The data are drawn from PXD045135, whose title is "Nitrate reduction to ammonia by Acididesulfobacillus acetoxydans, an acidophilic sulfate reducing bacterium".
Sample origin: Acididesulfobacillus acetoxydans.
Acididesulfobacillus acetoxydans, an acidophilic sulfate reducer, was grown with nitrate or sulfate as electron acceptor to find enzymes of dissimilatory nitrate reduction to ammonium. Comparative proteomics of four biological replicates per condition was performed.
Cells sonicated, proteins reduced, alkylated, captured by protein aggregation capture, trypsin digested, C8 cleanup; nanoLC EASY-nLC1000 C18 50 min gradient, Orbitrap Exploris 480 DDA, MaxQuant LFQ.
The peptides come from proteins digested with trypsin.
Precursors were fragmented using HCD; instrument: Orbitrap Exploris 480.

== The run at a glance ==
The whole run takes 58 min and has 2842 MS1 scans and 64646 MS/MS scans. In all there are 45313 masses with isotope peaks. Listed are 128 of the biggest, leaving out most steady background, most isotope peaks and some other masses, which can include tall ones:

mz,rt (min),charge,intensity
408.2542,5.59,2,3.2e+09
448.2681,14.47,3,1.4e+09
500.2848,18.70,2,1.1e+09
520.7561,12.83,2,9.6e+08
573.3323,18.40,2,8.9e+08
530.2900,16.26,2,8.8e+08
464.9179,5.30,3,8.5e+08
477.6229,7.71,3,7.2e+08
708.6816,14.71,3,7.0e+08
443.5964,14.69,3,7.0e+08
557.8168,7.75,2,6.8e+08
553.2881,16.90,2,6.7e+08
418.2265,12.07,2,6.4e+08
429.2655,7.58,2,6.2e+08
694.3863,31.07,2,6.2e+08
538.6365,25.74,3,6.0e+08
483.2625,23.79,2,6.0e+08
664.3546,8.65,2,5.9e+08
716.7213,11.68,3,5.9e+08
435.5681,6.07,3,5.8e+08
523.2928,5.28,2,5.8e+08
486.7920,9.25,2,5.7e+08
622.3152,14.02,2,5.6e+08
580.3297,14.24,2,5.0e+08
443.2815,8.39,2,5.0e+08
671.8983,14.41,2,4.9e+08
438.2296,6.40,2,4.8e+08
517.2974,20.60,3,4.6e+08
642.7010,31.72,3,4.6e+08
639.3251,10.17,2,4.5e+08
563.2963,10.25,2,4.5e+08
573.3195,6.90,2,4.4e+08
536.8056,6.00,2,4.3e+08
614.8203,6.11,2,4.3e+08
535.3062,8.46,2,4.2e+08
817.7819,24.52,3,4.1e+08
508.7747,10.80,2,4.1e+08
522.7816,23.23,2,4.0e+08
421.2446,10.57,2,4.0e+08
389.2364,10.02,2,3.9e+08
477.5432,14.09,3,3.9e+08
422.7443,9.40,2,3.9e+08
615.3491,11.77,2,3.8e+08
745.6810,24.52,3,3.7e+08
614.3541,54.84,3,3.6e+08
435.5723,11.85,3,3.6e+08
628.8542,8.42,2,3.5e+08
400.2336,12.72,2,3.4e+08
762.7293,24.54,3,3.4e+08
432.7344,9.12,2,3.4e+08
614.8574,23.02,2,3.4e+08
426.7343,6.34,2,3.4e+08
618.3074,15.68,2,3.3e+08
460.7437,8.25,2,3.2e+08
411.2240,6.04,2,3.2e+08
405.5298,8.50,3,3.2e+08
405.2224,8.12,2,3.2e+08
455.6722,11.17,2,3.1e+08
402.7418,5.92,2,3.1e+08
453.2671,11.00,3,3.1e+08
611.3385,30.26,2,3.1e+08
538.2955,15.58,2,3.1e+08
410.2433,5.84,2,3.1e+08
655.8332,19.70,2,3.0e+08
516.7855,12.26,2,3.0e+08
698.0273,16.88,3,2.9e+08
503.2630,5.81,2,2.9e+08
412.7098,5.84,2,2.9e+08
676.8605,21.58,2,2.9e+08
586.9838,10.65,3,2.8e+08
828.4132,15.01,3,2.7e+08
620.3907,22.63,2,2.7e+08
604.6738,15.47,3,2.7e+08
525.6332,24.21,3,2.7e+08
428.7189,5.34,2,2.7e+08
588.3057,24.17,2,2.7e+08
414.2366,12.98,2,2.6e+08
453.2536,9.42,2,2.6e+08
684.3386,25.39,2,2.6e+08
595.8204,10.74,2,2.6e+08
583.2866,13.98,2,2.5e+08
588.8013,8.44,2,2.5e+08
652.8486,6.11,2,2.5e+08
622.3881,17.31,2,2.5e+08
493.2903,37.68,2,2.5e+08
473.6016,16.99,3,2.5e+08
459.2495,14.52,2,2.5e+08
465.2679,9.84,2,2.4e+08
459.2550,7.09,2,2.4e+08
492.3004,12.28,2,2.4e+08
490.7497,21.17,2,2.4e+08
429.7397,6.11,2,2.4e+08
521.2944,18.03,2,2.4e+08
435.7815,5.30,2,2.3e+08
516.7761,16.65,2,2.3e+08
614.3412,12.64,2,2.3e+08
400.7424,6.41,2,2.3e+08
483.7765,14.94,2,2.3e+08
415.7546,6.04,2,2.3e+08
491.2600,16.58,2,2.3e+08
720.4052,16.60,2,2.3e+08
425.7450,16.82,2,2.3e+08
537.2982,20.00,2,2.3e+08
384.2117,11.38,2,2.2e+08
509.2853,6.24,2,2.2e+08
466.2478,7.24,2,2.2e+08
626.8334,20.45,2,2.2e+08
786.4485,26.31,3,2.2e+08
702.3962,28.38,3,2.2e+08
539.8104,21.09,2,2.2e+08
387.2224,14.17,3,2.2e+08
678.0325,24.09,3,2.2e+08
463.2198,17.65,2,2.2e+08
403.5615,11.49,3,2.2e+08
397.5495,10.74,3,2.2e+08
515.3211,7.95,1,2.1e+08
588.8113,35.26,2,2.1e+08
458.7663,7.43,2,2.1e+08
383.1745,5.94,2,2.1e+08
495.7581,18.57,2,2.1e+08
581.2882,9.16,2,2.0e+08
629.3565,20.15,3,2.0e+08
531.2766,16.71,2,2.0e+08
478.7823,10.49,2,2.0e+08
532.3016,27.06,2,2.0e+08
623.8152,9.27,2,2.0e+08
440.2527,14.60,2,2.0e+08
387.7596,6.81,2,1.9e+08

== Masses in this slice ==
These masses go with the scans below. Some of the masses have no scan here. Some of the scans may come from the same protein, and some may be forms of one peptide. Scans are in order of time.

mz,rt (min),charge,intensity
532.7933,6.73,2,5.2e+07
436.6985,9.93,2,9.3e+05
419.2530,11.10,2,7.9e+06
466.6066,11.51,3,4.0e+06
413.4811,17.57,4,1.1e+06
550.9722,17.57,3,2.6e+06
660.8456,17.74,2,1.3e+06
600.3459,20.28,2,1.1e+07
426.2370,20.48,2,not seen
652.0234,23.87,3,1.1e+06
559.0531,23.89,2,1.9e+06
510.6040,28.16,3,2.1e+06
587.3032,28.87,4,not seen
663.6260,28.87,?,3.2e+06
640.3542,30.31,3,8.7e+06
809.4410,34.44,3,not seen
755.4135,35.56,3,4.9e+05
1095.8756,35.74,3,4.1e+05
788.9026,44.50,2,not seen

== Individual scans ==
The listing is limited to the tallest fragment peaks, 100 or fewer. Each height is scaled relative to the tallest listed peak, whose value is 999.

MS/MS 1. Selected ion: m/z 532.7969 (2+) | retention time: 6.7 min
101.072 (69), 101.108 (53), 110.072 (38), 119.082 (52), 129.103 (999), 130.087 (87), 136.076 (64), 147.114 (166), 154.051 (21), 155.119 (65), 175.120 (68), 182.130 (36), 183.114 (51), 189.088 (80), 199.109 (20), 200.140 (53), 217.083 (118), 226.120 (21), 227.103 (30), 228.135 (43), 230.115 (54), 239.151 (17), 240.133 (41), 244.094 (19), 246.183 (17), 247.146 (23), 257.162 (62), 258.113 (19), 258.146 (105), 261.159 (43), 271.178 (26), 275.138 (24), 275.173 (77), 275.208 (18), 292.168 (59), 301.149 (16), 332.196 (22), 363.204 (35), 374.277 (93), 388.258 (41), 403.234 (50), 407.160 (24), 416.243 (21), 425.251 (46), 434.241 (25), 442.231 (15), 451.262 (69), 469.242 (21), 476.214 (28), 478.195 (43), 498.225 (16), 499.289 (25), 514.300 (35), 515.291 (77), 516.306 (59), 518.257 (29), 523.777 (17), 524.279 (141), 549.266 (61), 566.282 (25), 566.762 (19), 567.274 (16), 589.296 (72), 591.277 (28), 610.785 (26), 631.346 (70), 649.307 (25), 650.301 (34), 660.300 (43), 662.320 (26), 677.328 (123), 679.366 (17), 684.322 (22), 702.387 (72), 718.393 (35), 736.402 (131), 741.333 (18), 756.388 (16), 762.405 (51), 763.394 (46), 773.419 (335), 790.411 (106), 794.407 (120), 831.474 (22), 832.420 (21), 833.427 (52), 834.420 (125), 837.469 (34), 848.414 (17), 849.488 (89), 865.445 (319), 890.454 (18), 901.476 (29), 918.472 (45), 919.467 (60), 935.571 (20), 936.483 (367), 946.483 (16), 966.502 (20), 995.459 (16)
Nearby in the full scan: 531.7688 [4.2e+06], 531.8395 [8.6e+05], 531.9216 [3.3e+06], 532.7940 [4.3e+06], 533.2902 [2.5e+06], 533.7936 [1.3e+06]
Interpretation: KAAYDQIQK
Probability: 0.99
Other candidates: none
From: Glutathione-binding protein GsiB (DEACI_1382, A0A8S0WN53)
Annotation: y1-18 = 129.103, y8 = 936.483, y7 = 865.445, y1 = 147.114, parent-17(2+) = 524.279, b6 = 677.328, y6 = 794.407, b7 = 790.411, y2-17 = 258.146, y1-17 = 130.087, y2 = 275.173, y5 = 631.346, Q immonium = 101.072, Y immonium = 136.076, y2-18 = 257.162, b5 = 549.266, a1 = 101.108, b2 = 200.140, b2-17 = 183.114, b8 = 918.472, internal AYDQ = 478.195, b6-17 = 660.300, y3 = 388.258, b2-18 = 182.130, b3 = 271.178, y4-17 = 499.289, b4 = 434.241, b5(2+) = 275.138, internal YDQ = 407.160, y7-17 = 848.414

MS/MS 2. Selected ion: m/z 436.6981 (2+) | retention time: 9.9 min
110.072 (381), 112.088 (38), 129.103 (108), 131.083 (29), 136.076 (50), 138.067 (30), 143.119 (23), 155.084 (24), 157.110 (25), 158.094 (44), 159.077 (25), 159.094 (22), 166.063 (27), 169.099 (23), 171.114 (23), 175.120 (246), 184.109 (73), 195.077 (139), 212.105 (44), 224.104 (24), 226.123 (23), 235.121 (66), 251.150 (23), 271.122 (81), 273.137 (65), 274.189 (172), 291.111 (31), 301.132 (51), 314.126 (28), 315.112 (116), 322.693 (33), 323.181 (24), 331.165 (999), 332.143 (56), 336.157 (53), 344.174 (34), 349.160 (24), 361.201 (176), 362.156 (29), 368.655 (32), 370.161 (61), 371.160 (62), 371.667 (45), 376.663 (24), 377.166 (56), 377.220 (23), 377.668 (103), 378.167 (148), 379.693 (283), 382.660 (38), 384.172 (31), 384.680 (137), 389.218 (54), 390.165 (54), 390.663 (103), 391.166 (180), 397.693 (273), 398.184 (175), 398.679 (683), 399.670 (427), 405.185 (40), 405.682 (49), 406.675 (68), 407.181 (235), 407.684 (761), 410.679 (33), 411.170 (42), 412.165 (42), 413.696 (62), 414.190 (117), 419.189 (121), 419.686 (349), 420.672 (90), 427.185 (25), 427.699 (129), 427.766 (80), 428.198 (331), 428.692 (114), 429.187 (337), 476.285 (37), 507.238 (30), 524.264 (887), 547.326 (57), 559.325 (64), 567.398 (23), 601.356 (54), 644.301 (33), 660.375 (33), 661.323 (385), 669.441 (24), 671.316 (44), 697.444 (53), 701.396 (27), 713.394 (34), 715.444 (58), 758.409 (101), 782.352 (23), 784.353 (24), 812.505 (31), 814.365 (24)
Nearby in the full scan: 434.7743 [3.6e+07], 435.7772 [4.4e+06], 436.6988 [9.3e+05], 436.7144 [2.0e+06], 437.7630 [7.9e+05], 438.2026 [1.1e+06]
Interpretation: unidentified

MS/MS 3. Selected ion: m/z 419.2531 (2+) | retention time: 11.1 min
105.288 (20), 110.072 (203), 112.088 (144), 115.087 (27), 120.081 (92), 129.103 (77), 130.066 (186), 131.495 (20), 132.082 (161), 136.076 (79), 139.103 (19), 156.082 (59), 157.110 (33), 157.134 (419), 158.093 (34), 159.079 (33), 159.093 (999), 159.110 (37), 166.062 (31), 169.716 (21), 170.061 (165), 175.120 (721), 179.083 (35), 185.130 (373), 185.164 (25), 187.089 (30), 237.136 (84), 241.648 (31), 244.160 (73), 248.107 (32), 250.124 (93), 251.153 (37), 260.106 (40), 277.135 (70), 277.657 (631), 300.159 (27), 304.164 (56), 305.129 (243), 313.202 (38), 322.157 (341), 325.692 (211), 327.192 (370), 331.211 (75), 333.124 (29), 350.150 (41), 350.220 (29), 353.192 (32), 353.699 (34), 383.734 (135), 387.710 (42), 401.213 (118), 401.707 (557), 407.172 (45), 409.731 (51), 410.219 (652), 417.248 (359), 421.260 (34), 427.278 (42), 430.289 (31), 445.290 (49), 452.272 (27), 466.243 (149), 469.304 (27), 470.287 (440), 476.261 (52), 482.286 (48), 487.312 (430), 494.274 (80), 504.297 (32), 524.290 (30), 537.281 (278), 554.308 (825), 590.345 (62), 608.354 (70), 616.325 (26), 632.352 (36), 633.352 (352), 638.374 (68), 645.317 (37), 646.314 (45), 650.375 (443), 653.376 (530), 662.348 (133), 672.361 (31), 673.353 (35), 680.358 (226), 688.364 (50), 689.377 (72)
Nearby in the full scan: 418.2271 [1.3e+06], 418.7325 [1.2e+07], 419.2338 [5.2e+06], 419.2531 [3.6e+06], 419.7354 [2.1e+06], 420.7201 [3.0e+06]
Interpretation: ALVHLER
Probability: 0.99
Other candidates: none
From: HEAT repeat protein (DEACI_2826, A0A8S0Y3U3)
Annotation: y4 = 554.308, y1 = 175.120, y4(2+) = 277.657, y5 = 653.376, a2 = 157.134, b2 = 185.130, y5(2+) = 327.192, y3 = 417.248, y4-17 = 537.281, H immonium = 110.072, R-17 immonium = 112.088, y6(2+) = 383.734, y2 = 304.164, y1-17 = 158.093, b4 = 421.260, y1-18 = 157.110, internal LVH = 350.220

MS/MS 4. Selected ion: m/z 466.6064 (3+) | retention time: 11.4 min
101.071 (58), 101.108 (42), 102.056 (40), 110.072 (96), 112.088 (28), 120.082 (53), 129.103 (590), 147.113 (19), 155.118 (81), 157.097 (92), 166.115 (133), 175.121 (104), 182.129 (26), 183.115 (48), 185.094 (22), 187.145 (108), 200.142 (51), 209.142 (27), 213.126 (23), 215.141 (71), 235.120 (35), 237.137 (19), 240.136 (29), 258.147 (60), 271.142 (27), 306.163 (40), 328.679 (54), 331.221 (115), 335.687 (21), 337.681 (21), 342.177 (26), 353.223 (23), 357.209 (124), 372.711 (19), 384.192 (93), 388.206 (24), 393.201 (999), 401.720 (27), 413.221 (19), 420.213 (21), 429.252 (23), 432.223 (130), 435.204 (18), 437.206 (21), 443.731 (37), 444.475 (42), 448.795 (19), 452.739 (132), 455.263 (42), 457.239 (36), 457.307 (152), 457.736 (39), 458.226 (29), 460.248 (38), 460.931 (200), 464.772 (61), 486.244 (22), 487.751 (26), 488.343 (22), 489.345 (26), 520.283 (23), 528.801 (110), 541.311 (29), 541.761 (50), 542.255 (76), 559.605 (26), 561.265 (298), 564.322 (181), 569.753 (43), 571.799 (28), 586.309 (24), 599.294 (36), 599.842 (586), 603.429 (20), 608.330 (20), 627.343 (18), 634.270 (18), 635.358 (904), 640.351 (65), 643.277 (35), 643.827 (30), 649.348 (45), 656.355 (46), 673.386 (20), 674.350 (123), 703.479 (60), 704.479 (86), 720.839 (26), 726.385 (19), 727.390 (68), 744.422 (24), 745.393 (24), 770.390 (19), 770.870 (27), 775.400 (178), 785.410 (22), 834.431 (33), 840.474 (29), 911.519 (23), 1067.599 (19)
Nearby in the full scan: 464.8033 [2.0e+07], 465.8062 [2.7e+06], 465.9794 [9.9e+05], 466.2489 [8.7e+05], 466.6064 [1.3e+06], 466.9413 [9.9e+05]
Interpretation: KAAAQALAGLGDRR
Probability: 0.99
Other candidates: none
From: HEAT repeat protein (DEACI_2826, A0A8S0Y3U3)
Annotation: y13(2+) = 635.358, y12(2+) = 599.842, parent-17(3+) = 460.931, y11(2+) = 564.322, y2(2+) = 166.115, y2 = 331.221, y10(2+) = 528.801, y1 = 175.121, y7-17 = 727.390, y9(2+) = 464.772, Q immonium = 101.071, y6-17(2+) = 328.679, b2 = 200.142, b2-17 = 183.115, y6-17 = 656.355, a1 = 101.108, y8-17 = 840.474, b6 = 541.311, R-17 immonium = 112.088, internal AAQ = 271.142, internal AAAQ = 342.177, b2-18 = 182.129, y7 = 744.422, y9-17 = 911.519, y8(2+) = 429.252, y10-17(2+) = 520.283, y4-17 = 486.244, y6 = 673.386, b12 = 1067.599, y7(2+) = 372.711

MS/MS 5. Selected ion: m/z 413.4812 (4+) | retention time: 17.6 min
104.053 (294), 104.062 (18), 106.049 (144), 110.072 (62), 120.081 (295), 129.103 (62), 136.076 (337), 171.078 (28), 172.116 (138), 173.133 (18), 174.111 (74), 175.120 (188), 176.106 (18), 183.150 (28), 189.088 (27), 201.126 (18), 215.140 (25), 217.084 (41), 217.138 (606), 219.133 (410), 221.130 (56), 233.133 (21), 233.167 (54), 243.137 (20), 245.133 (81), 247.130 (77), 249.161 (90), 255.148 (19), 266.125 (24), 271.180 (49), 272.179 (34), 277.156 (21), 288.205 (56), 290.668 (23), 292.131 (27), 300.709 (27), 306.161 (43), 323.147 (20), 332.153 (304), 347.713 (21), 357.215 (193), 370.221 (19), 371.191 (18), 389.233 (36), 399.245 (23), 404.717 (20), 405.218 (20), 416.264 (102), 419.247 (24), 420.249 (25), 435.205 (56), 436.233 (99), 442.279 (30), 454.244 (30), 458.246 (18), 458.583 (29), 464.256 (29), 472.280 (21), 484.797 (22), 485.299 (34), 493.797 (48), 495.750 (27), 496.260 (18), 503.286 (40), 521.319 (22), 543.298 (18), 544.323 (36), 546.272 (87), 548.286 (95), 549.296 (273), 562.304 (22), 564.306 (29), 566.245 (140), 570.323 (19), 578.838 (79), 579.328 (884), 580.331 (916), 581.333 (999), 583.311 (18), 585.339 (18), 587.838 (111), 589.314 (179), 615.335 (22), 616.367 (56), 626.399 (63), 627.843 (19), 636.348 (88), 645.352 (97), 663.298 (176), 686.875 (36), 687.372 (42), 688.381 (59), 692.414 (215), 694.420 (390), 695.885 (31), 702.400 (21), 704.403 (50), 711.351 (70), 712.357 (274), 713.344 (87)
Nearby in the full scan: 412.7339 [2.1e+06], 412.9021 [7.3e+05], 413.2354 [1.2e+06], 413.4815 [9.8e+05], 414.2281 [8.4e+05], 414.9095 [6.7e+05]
Interpretation: IFTDSTTVADRLRR
Probability: 0.99
Other candidates: none
From: Glycosyl transferase, family 1 (DEACI_0195, A0A8S0W677)
Annotation: y10-17(2+) = 579.328, F immonium = 120.081, y1 = 175.120, y10(2+) = 587.838, y11(2+) = 645.352, y11-18(2+) = 636.348, y10-18(2+) = 578.838, a2 = 233.167, y8(2+) = 493.797, y12-17(2+) = 687.372, y9(2+) = 544.323, y12-18(2+) = 686.875, y12(2+) = 695.885, y12(3+) = 464.256, y4(2+) = 300.709, y8-18(2+) = 484.797

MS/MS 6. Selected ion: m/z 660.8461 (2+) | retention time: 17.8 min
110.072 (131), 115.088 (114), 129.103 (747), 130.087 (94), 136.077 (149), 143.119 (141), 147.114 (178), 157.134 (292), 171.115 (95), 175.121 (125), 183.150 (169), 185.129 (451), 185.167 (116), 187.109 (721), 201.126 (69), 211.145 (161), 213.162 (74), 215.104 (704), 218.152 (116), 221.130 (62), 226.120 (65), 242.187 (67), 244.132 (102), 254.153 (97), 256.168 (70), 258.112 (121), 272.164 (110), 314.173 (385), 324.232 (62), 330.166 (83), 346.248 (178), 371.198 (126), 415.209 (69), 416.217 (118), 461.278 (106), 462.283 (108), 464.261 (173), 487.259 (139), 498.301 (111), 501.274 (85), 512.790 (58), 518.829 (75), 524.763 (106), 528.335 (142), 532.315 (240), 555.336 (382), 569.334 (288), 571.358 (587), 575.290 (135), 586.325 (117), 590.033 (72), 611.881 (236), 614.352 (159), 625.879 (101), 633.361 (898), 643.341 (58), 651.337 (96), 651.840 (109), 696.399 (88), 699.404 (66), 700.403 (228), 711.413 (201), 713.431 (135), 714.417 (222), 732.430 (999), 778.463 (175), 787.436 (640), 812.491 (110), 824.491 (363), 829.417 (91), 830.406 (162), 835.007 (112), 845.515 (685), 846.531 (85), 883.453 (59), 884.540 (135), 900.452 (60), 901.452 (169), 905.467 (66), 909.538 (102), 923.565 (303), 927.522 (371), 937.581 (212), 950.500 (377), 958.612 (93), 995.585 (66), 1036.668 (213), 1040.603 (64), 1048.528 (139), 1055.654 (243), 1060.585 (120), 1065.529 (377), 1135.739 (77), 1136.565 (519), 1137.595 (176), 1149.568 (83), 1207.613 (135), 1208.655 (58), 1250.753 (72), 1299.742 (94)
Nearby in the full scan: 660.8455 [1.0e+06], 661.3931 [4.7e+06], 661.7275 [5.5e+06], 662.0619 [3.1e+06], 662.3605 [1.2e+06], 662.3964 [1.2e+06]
Interpretation: LAADYSEPTVVR
Probability: 0.99
Other candidates: none
From: HEAT repeat protein (DEACI_2826, A0A8S0Y3U3)
Annotation: y7 = 787.436, y5 = 571.358, y10 = 1136.565, b2 = 185.129, y8 = 950.500, y9 = 1065.529, a2 = 157.134, y6 = 700.403, Y immonium = 136.077, y11 = 1207.613, b4 = 371.198, y1 = 175.121, internal AAD = 258.112, parent-18(2+) = 651.840, b3 = 256.168
Another precursor seems to contribute: DVVLKKEDPLLVTADKAK (3+), giving y1 = 147.114, b2 = 215.104, y2 = 218.152, b3 = 314.173, y3 = 346.248, y4 = 461.278, y5 = 532.315, y6 = 633.361, y7 = 732.430, b7 = 812.491, y8 = 845.515, b8 = 927.522, y10 = 1055.654

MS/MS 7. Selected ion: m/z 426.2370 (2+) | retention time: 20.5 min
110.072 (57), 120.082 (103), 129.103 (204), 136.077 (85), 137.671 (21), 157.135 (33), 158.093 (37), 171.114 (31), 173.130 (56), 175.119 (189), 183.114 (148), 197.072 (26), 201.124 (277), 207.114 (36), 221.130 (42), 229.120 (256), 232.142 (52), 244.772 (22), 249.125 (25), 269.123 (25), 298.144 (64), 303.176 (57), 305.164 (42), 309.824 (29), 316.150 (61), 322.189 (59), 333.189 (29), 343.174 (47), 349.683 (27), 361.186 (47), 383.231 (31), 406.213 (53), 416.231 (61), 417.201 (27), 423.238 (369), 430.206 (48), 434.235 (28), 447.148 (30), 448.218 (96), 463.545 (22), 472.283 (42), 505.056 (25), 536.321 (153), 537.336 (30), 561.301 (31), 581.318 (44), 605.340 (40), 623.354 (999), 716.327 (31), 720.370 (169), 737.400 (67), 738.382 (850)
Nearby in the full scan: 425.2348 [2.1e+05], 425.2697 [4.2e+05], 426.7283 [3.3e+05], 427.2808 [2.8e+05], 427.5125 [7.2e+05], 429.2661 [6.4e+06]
Interpretation: LDSITFR
Probability: 0.99
Other candidates: none
From: Glutathione-binding protein GsiB (DEACI_1382, A0A8S0WN53)
Annotation: y5 = 623.354, y6 = 738.382, y3 = 423.238, a2 = 201.124, b2 = 229.120, y1 = 175.119, y6-18 = 720.370, y4 = 536.321, F immonium = 120.082, b3-18 = 298.144, b3 = 316.150, y2 = 322.189, y5-18(2+) = 303.176, y3-17 = 406.213, y2-17 = 305.164, internal TF-28 = 221.130, y5-18 = 605.340, y1-17 = 158.093, internal DSIT = 417.201, internal TF = 249.125

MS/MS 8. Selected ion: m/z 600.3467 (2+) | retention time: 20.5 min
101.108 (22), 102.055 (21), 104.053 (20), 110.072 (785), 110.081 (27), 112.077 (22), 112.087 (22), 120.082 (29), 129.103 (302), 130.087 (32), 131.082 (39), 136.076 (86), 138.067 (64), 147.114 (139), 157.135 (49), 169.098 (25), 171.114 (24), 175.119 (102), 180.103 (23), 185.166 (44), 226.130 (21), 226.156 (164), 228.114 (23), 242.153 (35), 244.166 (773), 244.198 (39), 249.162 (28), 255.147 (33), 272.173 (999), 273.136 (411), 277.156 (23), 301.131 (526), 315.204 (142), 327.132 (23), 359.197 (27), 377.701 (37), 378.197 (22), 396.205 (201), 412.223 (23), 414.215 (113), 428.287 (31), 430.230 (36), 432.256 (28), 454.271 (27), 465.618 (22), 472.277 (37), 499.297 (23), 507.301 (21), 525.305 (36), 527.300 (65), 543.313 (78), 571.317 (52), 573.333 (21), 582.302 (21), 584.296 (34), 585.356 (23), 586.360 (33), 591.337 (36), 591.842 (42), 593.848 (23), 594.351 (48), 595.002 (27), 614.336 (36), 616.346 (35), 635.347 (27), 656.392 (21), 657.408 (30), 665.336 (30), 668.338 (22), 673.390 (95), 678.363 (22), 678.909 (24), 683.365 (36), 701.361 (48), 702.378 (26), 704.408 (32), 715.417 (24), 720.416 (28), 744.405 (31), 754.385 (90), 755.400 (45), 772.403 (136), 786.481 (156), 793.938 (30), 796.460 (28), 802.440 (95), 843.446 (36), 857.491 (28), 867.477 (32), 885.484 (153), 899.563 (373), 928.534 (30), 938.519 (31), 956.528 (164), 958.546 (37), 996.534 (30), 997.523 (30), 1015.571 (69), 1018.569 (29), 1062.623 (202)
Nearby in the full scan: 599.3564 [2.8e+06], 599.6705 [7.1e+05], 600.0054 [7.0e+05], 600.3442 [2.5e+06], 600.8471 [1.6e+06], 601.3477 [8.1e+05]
Interpretation: HYLLSSALAPK
Probability: 0.99
Other candidates: none
From: Glycoside hydrolase superfamily (DEACI_0573, A0A8S0WLB4)
Annotation: H immonium = 110.072, y2 = 244.166, b2 = 301.131, a2 = 273.136, y9 = 899.563, y1-18 = 129.103, y10 = 1062.623, b3-18 = 396.205, y2-18 = 226.156, b9 = 956.528, y8 = 786.481, b8 = 885.484, y3 = 315.204, y1 = 147.114, b7 = 772.403, b3 = 414.215, y7 = 673.390, b7-18 = 754.385, Y immonium = 136.076, b4 = 527.300, b6 = 701.361, parent-18(2+)+i = 591.842, b7-18(2+) = 377.701, parent-18(2+) = 591.337, b5 = 614.336, y6 = 586.360, y1-17 = 130.087, b8-18 = 867.477, b9-18 = 938.519, a7 = 744.405, y4 = 428.287, a9 = 928.534, a8 = 857.491, internal YL-28 = 249.162, internal LSSA = 359.197, internal AP = 169.098, internal YL = 277.156, K immonium = 101.108
Another precursor seems to contribute: AIGGVSVSGPSIR (2+), giving y1 = 175.119, b3 = 242.153, y6 = 616.346, y7 = 715.417, y8 = 802.440

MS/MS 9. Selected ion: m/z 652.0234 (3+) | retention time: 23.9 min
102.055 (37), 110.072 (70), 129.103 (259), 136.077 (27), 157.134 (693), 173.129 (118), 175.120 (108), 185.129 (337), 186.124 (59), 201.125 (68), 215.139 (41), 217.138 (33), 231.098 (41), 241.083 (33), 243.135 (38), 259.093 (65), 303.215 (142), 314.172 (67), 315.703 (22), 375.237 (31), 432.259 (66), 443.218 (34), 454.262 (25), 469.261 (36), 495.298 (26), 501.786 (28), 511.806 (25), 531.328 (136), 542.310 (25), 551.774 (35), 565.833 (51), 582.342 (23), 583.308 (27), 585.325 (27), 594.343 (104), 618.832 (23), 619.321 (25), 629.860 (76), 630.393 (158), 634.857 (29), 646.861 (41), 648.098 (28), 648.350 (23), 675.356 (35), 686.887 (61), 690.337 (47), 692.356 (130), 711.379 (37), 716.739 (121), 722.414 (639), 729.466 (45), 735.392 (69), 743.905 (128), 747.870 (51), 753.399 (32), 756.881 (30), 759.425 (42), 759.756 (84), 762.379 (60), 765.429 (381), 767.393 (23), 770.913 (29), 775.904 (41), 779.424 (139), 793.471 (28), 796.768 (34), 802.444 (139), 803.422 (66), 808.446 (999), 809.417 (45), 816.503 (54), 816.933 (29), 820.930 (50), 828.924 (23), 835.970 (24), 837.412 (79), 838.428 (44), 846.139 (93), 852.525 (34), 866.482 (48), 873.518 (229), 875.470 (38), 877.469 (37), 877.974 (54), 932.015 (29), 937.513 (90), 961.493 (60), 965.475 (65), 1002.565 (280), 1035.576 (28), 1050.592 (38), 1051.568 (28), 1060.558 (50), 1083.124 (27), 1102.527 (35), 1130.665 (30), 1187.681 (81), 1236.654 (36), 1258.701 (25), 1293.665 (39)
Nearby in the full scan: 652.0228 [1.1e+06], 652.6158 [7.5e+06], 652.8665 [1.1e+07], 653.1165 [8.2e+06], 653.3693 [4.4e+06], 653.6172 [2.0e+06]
Interpretation: SILKEPAIHQFAEDSIR
Probability: 0.99
Other candidates: none
From: ABC transporter (DEACI_0589, A0A8S0W3B1)
Annotation: b7-17 = 722.414, y12(2+) = 692.356, a2 = 173.129, y1 = 175.120, y7 = 837.412, H immonium = 110.072, b2 = 201.125, y8 = 965.475, y15(2+)+i = 877.974, y13-18(2+) = 747.870, y14(2+) = 820.930, y6 = 690.337, E immonium = 102.055, y15(2+) = 877.469, y9 = 1102.527, y9(2+) = 551.774, b8 = 852.525, y3 = 375.237, y13(2+) = 756.881, b9(2+) = 495.298

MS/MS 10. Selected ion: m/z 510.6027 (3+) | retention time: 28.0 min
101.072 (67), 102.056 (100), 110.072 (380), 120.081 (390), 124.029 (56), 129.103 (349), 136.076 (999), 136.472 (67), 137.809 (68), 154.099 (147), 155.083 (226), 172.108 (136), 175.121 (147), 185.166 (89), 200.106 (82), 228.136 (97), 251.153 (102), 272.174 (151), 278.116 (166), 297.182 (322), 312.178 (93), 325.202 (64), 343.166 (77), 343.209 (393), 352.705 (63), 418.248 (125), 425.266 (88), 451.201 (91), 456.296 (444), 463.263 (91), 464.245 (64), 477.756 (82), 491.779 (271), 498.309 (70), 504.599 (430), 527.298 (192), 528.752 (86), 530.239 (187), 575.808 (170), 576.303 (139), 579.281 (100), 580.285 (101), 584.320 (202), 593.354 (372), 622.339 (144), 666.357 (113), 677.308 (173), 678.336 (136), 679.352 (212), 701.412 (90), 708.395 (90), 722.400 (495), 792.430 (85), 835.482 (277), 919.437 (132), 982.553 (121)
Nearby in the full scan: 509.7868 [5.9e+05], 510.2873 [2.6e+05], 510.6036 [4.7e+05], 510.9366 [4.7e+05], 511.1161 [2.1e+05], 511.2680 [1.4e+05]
Interpretation: QAYNAFLEHLAPR
Probability: 0.99
Other candidates: none
From: Glycoside hydrolase superfamily (DEACI_0573, A0A8S0WLB4)
Annotation: Y immonium = 136.076, y6 = 722.400, y4 = 456.296, parent-18(3+) = 504.599, y3 = 343.209, F immonium = 120.081, H immonium = 110.072, y5 = 593.354, y5(2+) = 297.182, y7 = 835.482, y8(2+) = 491.779, y10(2+) = 584.320, y9(2+) = 527.298, b5-18 = 530.239, b6-18 = 677.308, y10-17(2+) = 575.808, internal YN = 278.116, y2 = 272.174, y1 = 175.121, b12(2+) = 678.336, y3(2+) = 172.108, b8-18 = 919.437, y7(2+) = 418.248, y8 = 982.553, internal HL = 251.153, E immonium = 102.056, b9-18(2+) = 528.752, b2 = 200.106, a1 = 101.072, y3-18 = 325.202

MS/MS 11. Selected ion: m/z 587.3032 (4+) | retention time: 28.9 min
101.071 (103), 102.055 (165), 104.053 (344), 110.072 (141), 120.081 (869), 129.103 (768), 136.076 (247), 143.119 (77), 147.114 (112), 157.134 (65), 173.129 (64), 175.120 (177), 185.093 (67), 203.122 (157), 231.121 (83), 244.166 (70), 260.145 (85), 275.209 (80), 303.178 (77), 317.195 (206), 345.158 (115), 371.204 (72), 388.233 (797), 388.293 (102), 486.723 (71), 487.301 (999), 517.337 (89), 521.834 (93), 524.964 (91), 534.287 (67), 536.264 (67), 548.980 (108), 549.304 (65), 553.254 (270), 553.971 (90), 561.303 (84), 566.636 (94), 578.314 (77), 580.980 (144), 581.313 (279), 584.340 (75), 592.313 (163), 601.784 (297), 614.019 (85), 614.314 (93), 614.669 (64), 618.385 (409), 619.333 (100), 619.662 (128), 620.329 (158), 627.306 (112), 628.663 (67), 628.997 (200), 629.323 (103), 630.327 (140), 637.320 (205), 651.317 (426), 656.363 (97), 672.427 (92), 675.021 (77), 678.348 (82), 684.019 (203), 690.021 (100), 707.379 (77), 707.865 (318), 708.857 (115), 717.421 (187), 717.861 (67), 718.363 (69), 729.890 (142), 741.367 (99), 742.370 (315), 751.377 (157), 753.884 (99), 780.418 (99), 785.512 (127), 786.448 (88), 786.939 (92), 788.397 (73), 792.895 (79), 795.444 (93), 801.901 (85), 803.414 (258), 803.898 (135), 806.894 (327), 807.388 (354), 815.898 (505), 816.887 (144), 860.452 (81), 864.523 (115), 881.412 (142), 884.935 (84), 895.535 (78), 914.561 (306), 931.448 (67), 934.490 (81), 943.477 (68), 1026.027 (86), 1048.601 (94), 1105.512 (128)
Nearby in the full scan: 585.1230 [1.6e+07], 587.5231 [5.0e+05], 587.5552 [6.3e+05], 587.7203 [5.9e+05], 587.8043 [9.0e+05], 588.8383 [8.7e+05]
Interpretation: TSRPHEEALRELGEYFQGAR
Probability: 0.60
Other candidates: none
From: Methylated-DNA--protein-cysteine methyltransferase (DEACI_1070, A0A8S0XVN8), if the peptide is right
Annotation: F immonium = 120.081, b14(2+) = 803.414, Y immonium = 136.076, a3 = 317.195, y1 = 175.120, E immonium = 102.055, b13-18(2+) = 729.890, H immonium = 110.072, Q immonium = 101.071, y6 = 741.367, b15(2+) = 884.935, y3 = 303.178, y5 = 578.314
Another precursor seems to contribute: MVNIAMHGHNPVLSEMVVAAAR (4+), giving b3 = 345.158, y4 = 388.233, y5 = 487.301, b10 = 1105.512

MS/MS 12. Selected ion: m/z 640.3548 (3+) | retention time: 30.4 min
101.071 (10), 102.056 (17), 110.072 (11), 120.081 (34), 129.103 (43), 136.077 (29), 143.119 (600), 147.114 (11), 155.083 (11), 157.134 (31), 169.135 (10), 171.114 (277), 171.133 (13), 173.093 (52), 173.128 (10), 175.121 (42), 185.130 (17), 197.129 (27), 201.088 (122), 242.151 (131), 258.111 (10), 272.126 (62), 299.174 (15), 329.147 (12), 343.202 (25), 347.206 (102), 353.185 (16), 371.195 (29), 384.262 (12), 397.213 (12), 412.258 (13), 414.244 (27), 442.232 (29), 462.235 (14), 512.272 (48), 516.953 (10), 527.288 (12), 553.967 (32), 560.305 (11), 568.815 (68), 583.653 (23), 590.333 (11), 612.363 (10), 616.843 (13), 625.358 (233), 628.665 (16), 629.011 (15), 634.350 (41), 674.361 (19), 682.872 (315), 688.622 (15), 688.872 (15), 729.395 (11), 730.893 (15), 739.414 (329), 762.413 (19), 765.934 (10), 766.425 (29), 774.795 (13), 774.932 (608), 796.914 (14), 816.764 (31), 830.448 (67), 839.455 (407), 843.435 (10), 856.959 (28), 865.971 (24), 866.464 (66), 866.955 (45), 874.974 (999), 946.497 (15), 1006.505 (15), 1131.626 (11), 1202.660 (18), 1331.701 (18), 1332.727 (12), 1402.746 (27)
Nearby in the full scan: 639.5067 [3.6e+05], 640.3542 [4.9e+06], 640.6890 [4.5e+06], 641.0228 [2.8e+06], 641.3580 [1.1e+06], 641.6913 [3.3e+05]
Interpretation: GIAEAIDLLYNRKDTAR
Probability: 0.99
Other candidates: none
From: Glycosyl transferase, family 1 (DEACI_0195, A0A8S0W677)
Annotation: y15(2+) = 874.974, y13(2+) = 774.932, a2 = 143.119, y14(2+) = 839.455, y12(2+) = 739.414, y11(2+) = 682.872, b2 = 171.114, y10(2+) = 625.358, b3 = 242.151, internal AE = 201.088, y3 = 347.206, y9(2+) = 568.815, y14-18(2+) = 830.448, y15-17(2+) = 866.464, internal AEA = 272.126, internal TA = 173.093, y8(2+) = 512.272, y1 = 175.121, parent-18(3+) = 634.350, internal IA-28 = 157.134, y13-17(2+) = 766.425, b4 = 371.195, Y immonium = 136.077, b5 = 442.232, a4 = 343.202, y15-18(2+) = 865.971, y15(3+) = 583.653, y11-17(2+) = 674.361, E immonium = 102.056, internal IA = 185.130, b4-18 = 353.185, y8-17 = 1006.505, y4 = 462.235, y10-17(2+) = 616.843, y5 = 590.333, y9-17(2+) = 560.305, internal TA-18 = 155.083, y13-18(2+) = 765.934

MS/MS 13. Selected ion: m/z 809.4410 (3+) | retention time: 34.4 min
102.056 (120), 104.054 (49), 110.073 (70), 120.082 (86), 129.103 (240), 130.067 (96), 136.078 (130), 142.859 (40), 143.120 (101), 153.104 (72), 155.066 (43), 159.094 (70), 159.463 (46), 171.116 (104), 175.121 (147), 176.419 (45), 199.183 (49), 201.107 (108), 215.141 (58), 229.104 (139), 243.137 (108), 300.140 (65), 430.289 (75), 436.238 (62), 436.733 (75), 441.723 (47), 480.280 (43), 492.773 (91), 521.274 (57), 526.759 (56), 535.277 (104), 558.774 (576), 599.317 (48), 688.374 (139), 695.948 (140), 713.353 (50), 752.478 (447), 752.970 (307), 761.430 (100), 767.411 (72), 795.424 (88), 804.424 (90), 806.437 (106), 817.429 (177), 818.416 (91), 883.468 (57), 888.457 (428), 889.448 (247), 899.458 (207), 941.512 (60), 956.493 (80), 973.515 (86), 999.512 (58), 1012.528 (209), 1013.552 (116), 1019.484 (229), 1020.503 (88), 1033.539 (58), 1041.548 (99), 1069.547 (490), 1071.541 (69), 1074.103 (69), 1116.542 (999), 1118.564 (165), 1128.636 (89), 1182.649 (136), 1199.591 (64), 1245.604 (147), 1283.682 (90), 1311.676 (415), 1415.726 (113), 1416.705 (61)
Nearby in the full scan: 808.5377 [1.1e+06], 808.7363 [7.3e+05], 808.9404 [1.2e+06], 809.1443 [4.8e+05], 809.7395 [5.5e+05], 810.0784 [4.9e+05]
Interpretation: no confident match
Several fragments fit a peptide of similar m/z: IEARENWLGLEPMAEEEALAR (3+), giving b5 = 599.317, b6 = 713.353, b8 = 1012.528, y9 = 1019.484, b9 = 1069.547, y10 = 1116.542, b11 = 1311.676

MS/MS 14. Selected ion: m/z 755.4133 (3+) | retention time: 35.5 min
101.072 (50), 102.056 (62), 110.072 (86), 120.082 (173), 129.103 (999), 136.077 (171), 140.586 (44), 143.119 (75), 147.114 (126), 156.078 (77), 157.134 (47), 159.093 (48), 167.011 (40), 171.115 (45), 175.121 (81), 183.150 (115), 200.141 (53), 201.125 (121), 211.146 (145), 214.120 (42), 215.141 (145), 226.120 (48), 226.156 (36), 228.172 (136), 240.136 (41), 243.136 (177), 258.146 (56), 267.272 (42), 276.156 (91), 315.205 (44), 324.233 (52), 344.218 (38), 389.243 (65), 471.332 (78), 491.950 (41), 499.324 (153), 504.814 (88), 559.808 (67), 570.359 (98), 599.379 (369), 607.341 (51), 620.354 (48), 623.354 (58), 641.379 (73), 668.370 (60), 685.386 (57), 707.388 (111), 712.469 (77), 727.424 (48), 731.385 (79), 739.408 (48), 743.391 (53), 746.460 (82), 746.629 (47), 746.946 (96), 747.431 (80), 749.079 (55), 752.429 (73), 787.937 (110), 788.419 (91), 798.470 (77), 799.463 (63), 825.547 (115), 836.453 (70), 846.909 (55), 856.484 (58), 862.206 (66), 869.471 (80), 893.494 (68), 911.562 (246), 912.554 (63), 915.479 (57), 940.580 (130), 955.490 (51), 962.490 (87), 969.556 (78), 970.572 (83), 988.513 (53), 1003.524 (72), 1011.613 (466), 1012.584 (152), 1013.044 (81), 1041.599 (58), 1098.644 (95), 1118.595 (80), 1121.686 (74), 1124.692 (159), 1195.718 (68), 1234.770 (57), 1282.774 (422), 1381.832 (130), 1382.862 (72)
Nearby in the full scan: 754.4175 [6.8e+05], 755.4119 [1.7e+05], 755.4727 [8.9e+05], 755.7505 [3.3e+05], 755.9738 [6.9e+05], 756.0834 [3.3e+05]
Interpretation: LEVNAYLTDFGPLGQETLRK
Probability: 0.80
Other candidates: none
From: Glycoside hydrolase superfamily (DEACI_0573, A0A8S0WLB4), if the peptide is right
Annotation: y1-18 = 129.103, b2 = 243.136, F immonium = 120.082, Y immonium = 136.077, a2 = 215.141, y1 = 147.114, y14(2+) = 787.937, y10 = 1098.644, y15(2+) = 869.471, y13(2+) = 731.385, E immonium = 102.056, y9 = 1041.599, y11(2+) = 623.354, y3-17(2+) = 200.141, Q immonium = 101.072
Another precursor seems to contribute: KVSAIADILPILEK (2+), giving b2 = 228.172, y2 = 276.156, b3 = 315.205, y3 = 389.243, y5 = 599.379, y6 = 712.469, y7 = 825.547, b9 = 911.562, y8 = 940.580, y9 = 1011.613, y12 = 1282.774

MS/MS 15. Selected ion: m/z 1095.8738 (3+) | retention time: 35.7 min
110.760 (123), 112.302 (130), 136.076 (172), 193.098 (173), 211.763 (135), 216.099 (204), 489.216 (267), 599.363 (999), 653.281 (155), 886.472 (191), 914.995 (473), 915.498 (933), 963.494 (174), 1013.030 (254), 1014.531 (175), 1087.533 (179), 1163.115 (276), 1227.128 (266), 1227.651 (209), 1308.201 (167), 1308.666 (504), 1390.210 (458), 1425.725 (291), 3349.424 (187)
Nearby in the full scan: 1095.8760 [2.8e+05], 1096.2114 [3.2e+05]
Interpretation: GYNTAYYQNSVVNN(deam)EIQQAIQTADPAQRK
Probability: 0.30
Other candidates: GYNTAYYQNSVVN(deam)NEIQQAIQTADPAQRK (prob. 0.25); GYNTAYYQNSVVNNEIQQ(deam)AIQTADPAQRK (prob. 0.15); GYNTAYYQNSVVNNEIQ(deam)QAIQTADPAQRK (prob. 0.15)
The fragments leave the site open.
From: Glutathione-binding protein GsiB (DEACI_1382, A0A8S0WN53)
Annotation (first sequence): y5 = 599.363, y23(2+) = 1308.666, y24(2+) = 1390.210, y25(2+) = 1425.725, y21(2+) = 1163.115, b5-18 = 489.216, y22(2+) = 1227.128, y18(2+) = 1013.030, internal NT = 216.099, y8 = 886.472, y9 = 1014.531, y17(2+) = 963.494, a2 = 193.098, Y immonium = 136.076

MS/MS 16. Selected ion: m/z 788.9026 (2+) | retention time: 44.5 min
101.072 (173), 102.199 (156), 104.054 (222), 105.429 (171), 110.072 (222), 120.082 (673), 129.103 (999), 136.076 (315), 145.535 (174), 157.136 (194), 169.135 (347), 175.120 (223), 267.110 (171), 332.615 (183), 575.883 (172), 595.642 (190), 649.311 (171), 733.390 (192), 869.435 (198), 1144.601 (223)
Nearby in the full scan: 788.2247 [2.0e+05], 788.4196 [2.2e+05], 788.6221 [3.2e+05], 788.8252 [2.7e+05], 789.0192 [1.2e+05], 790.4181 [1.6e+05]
Interpretation: no confident match

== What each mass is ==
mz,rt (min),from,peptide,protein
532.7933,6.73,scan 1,KAAYDQIQK,Glutathione-binding protein GsiB (A0A8S0WN53)
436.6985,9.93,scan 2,unlabelled,-
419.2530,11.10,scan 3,ALVHLER,HEAT repeat protein (A0A8S0Y3U3)
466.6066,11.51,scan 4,KAAAQALAGLGDRR,HEAT repeat protein (A0A8S0Y3U3)
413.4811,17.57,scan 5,IFTDSTTVADRLRR,"Glycosyl transferase, family 1 (A0A8S0W677)"
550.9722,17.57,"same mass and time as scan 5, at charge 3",IFTDSTTVADRLRR,"Glycosyl transferase, family 1 (A0A8S0W677)"
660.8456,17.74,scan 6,LAADYSEPTVVR,HEAT repeat protein (A0A8S0Y3U3)
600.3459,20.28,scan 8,HYLLSSALAPK,Glycoside hydrolase superfamily (A0A8S0WLB4)
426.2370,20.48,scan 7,LDSITFR,Glutathione-binding protein GsiB (A0A8S0WN53)
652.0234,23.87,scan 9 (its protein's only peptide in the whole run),SILKEPAIHQFAEDSIR,ABC transporter (A0A8S0W3B1) (rests on one peptide)
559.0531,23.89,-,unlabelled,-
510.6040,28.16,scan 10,QAYNAFLEHLAPR,Glycoside hydrolase superfamily (A0A8S0WLB4)
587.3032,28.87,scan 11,TSRPHEEALRELGEYFQGAR (uncertain),"Methylated-DNA--protein-cysteine methyltransferase (A0A8S0XVN8), if the peptide is right"
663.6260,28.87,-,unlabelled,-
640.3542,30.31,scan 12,GIAEAIDLLYNRKDTAR,"Glycosyl transferase, family 1 (A0A8S0W677)"
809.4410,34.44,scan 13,unlabelled,-
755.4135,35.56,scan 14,LEVNAYLTDFGPLGQETLRK (uncertain),"Glycoside hydrolase superfamily (A0A8S0WLB4), if the peptide is right"
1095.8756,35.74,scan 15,GYNTAYYQNSVVNN(deam)EIQQAIQTADPAQRK (site uncertain),Glutathione-binding protein GsiB (A0A8S0WN53)
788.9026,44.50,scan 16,unlabelled,-

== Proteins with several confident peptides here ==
- Scans 1, 7 and 15: 3 peptides of Glutathione-binding protein GsiB (DEACI_1382, A0A8S0WN53). These scans cover residues 228-234 and 446-482 of its 526 residues.
- Scans 3, 4 and 6: 3 peptides of HEAT repeat protein (DEACI_2826, A0A8S0Y3U3). These scans cover residues 415-447 of its 460 residues.
- Scans 5 and 12: 2 peptides of Glycosyl transferase, family 1 (DEACI_0195, A0A8S0W677). These scans cover residues 137-150 and 304-320 of its 346 residues.
- Scans 8 and 10: 2 peptides of Glycoside hydrolase superfamily (DEACI_0573, A0A8S0WLB4). These scans cover residues 172-184 and 189-199 of its 375 residues. Scan 14 may belong here too.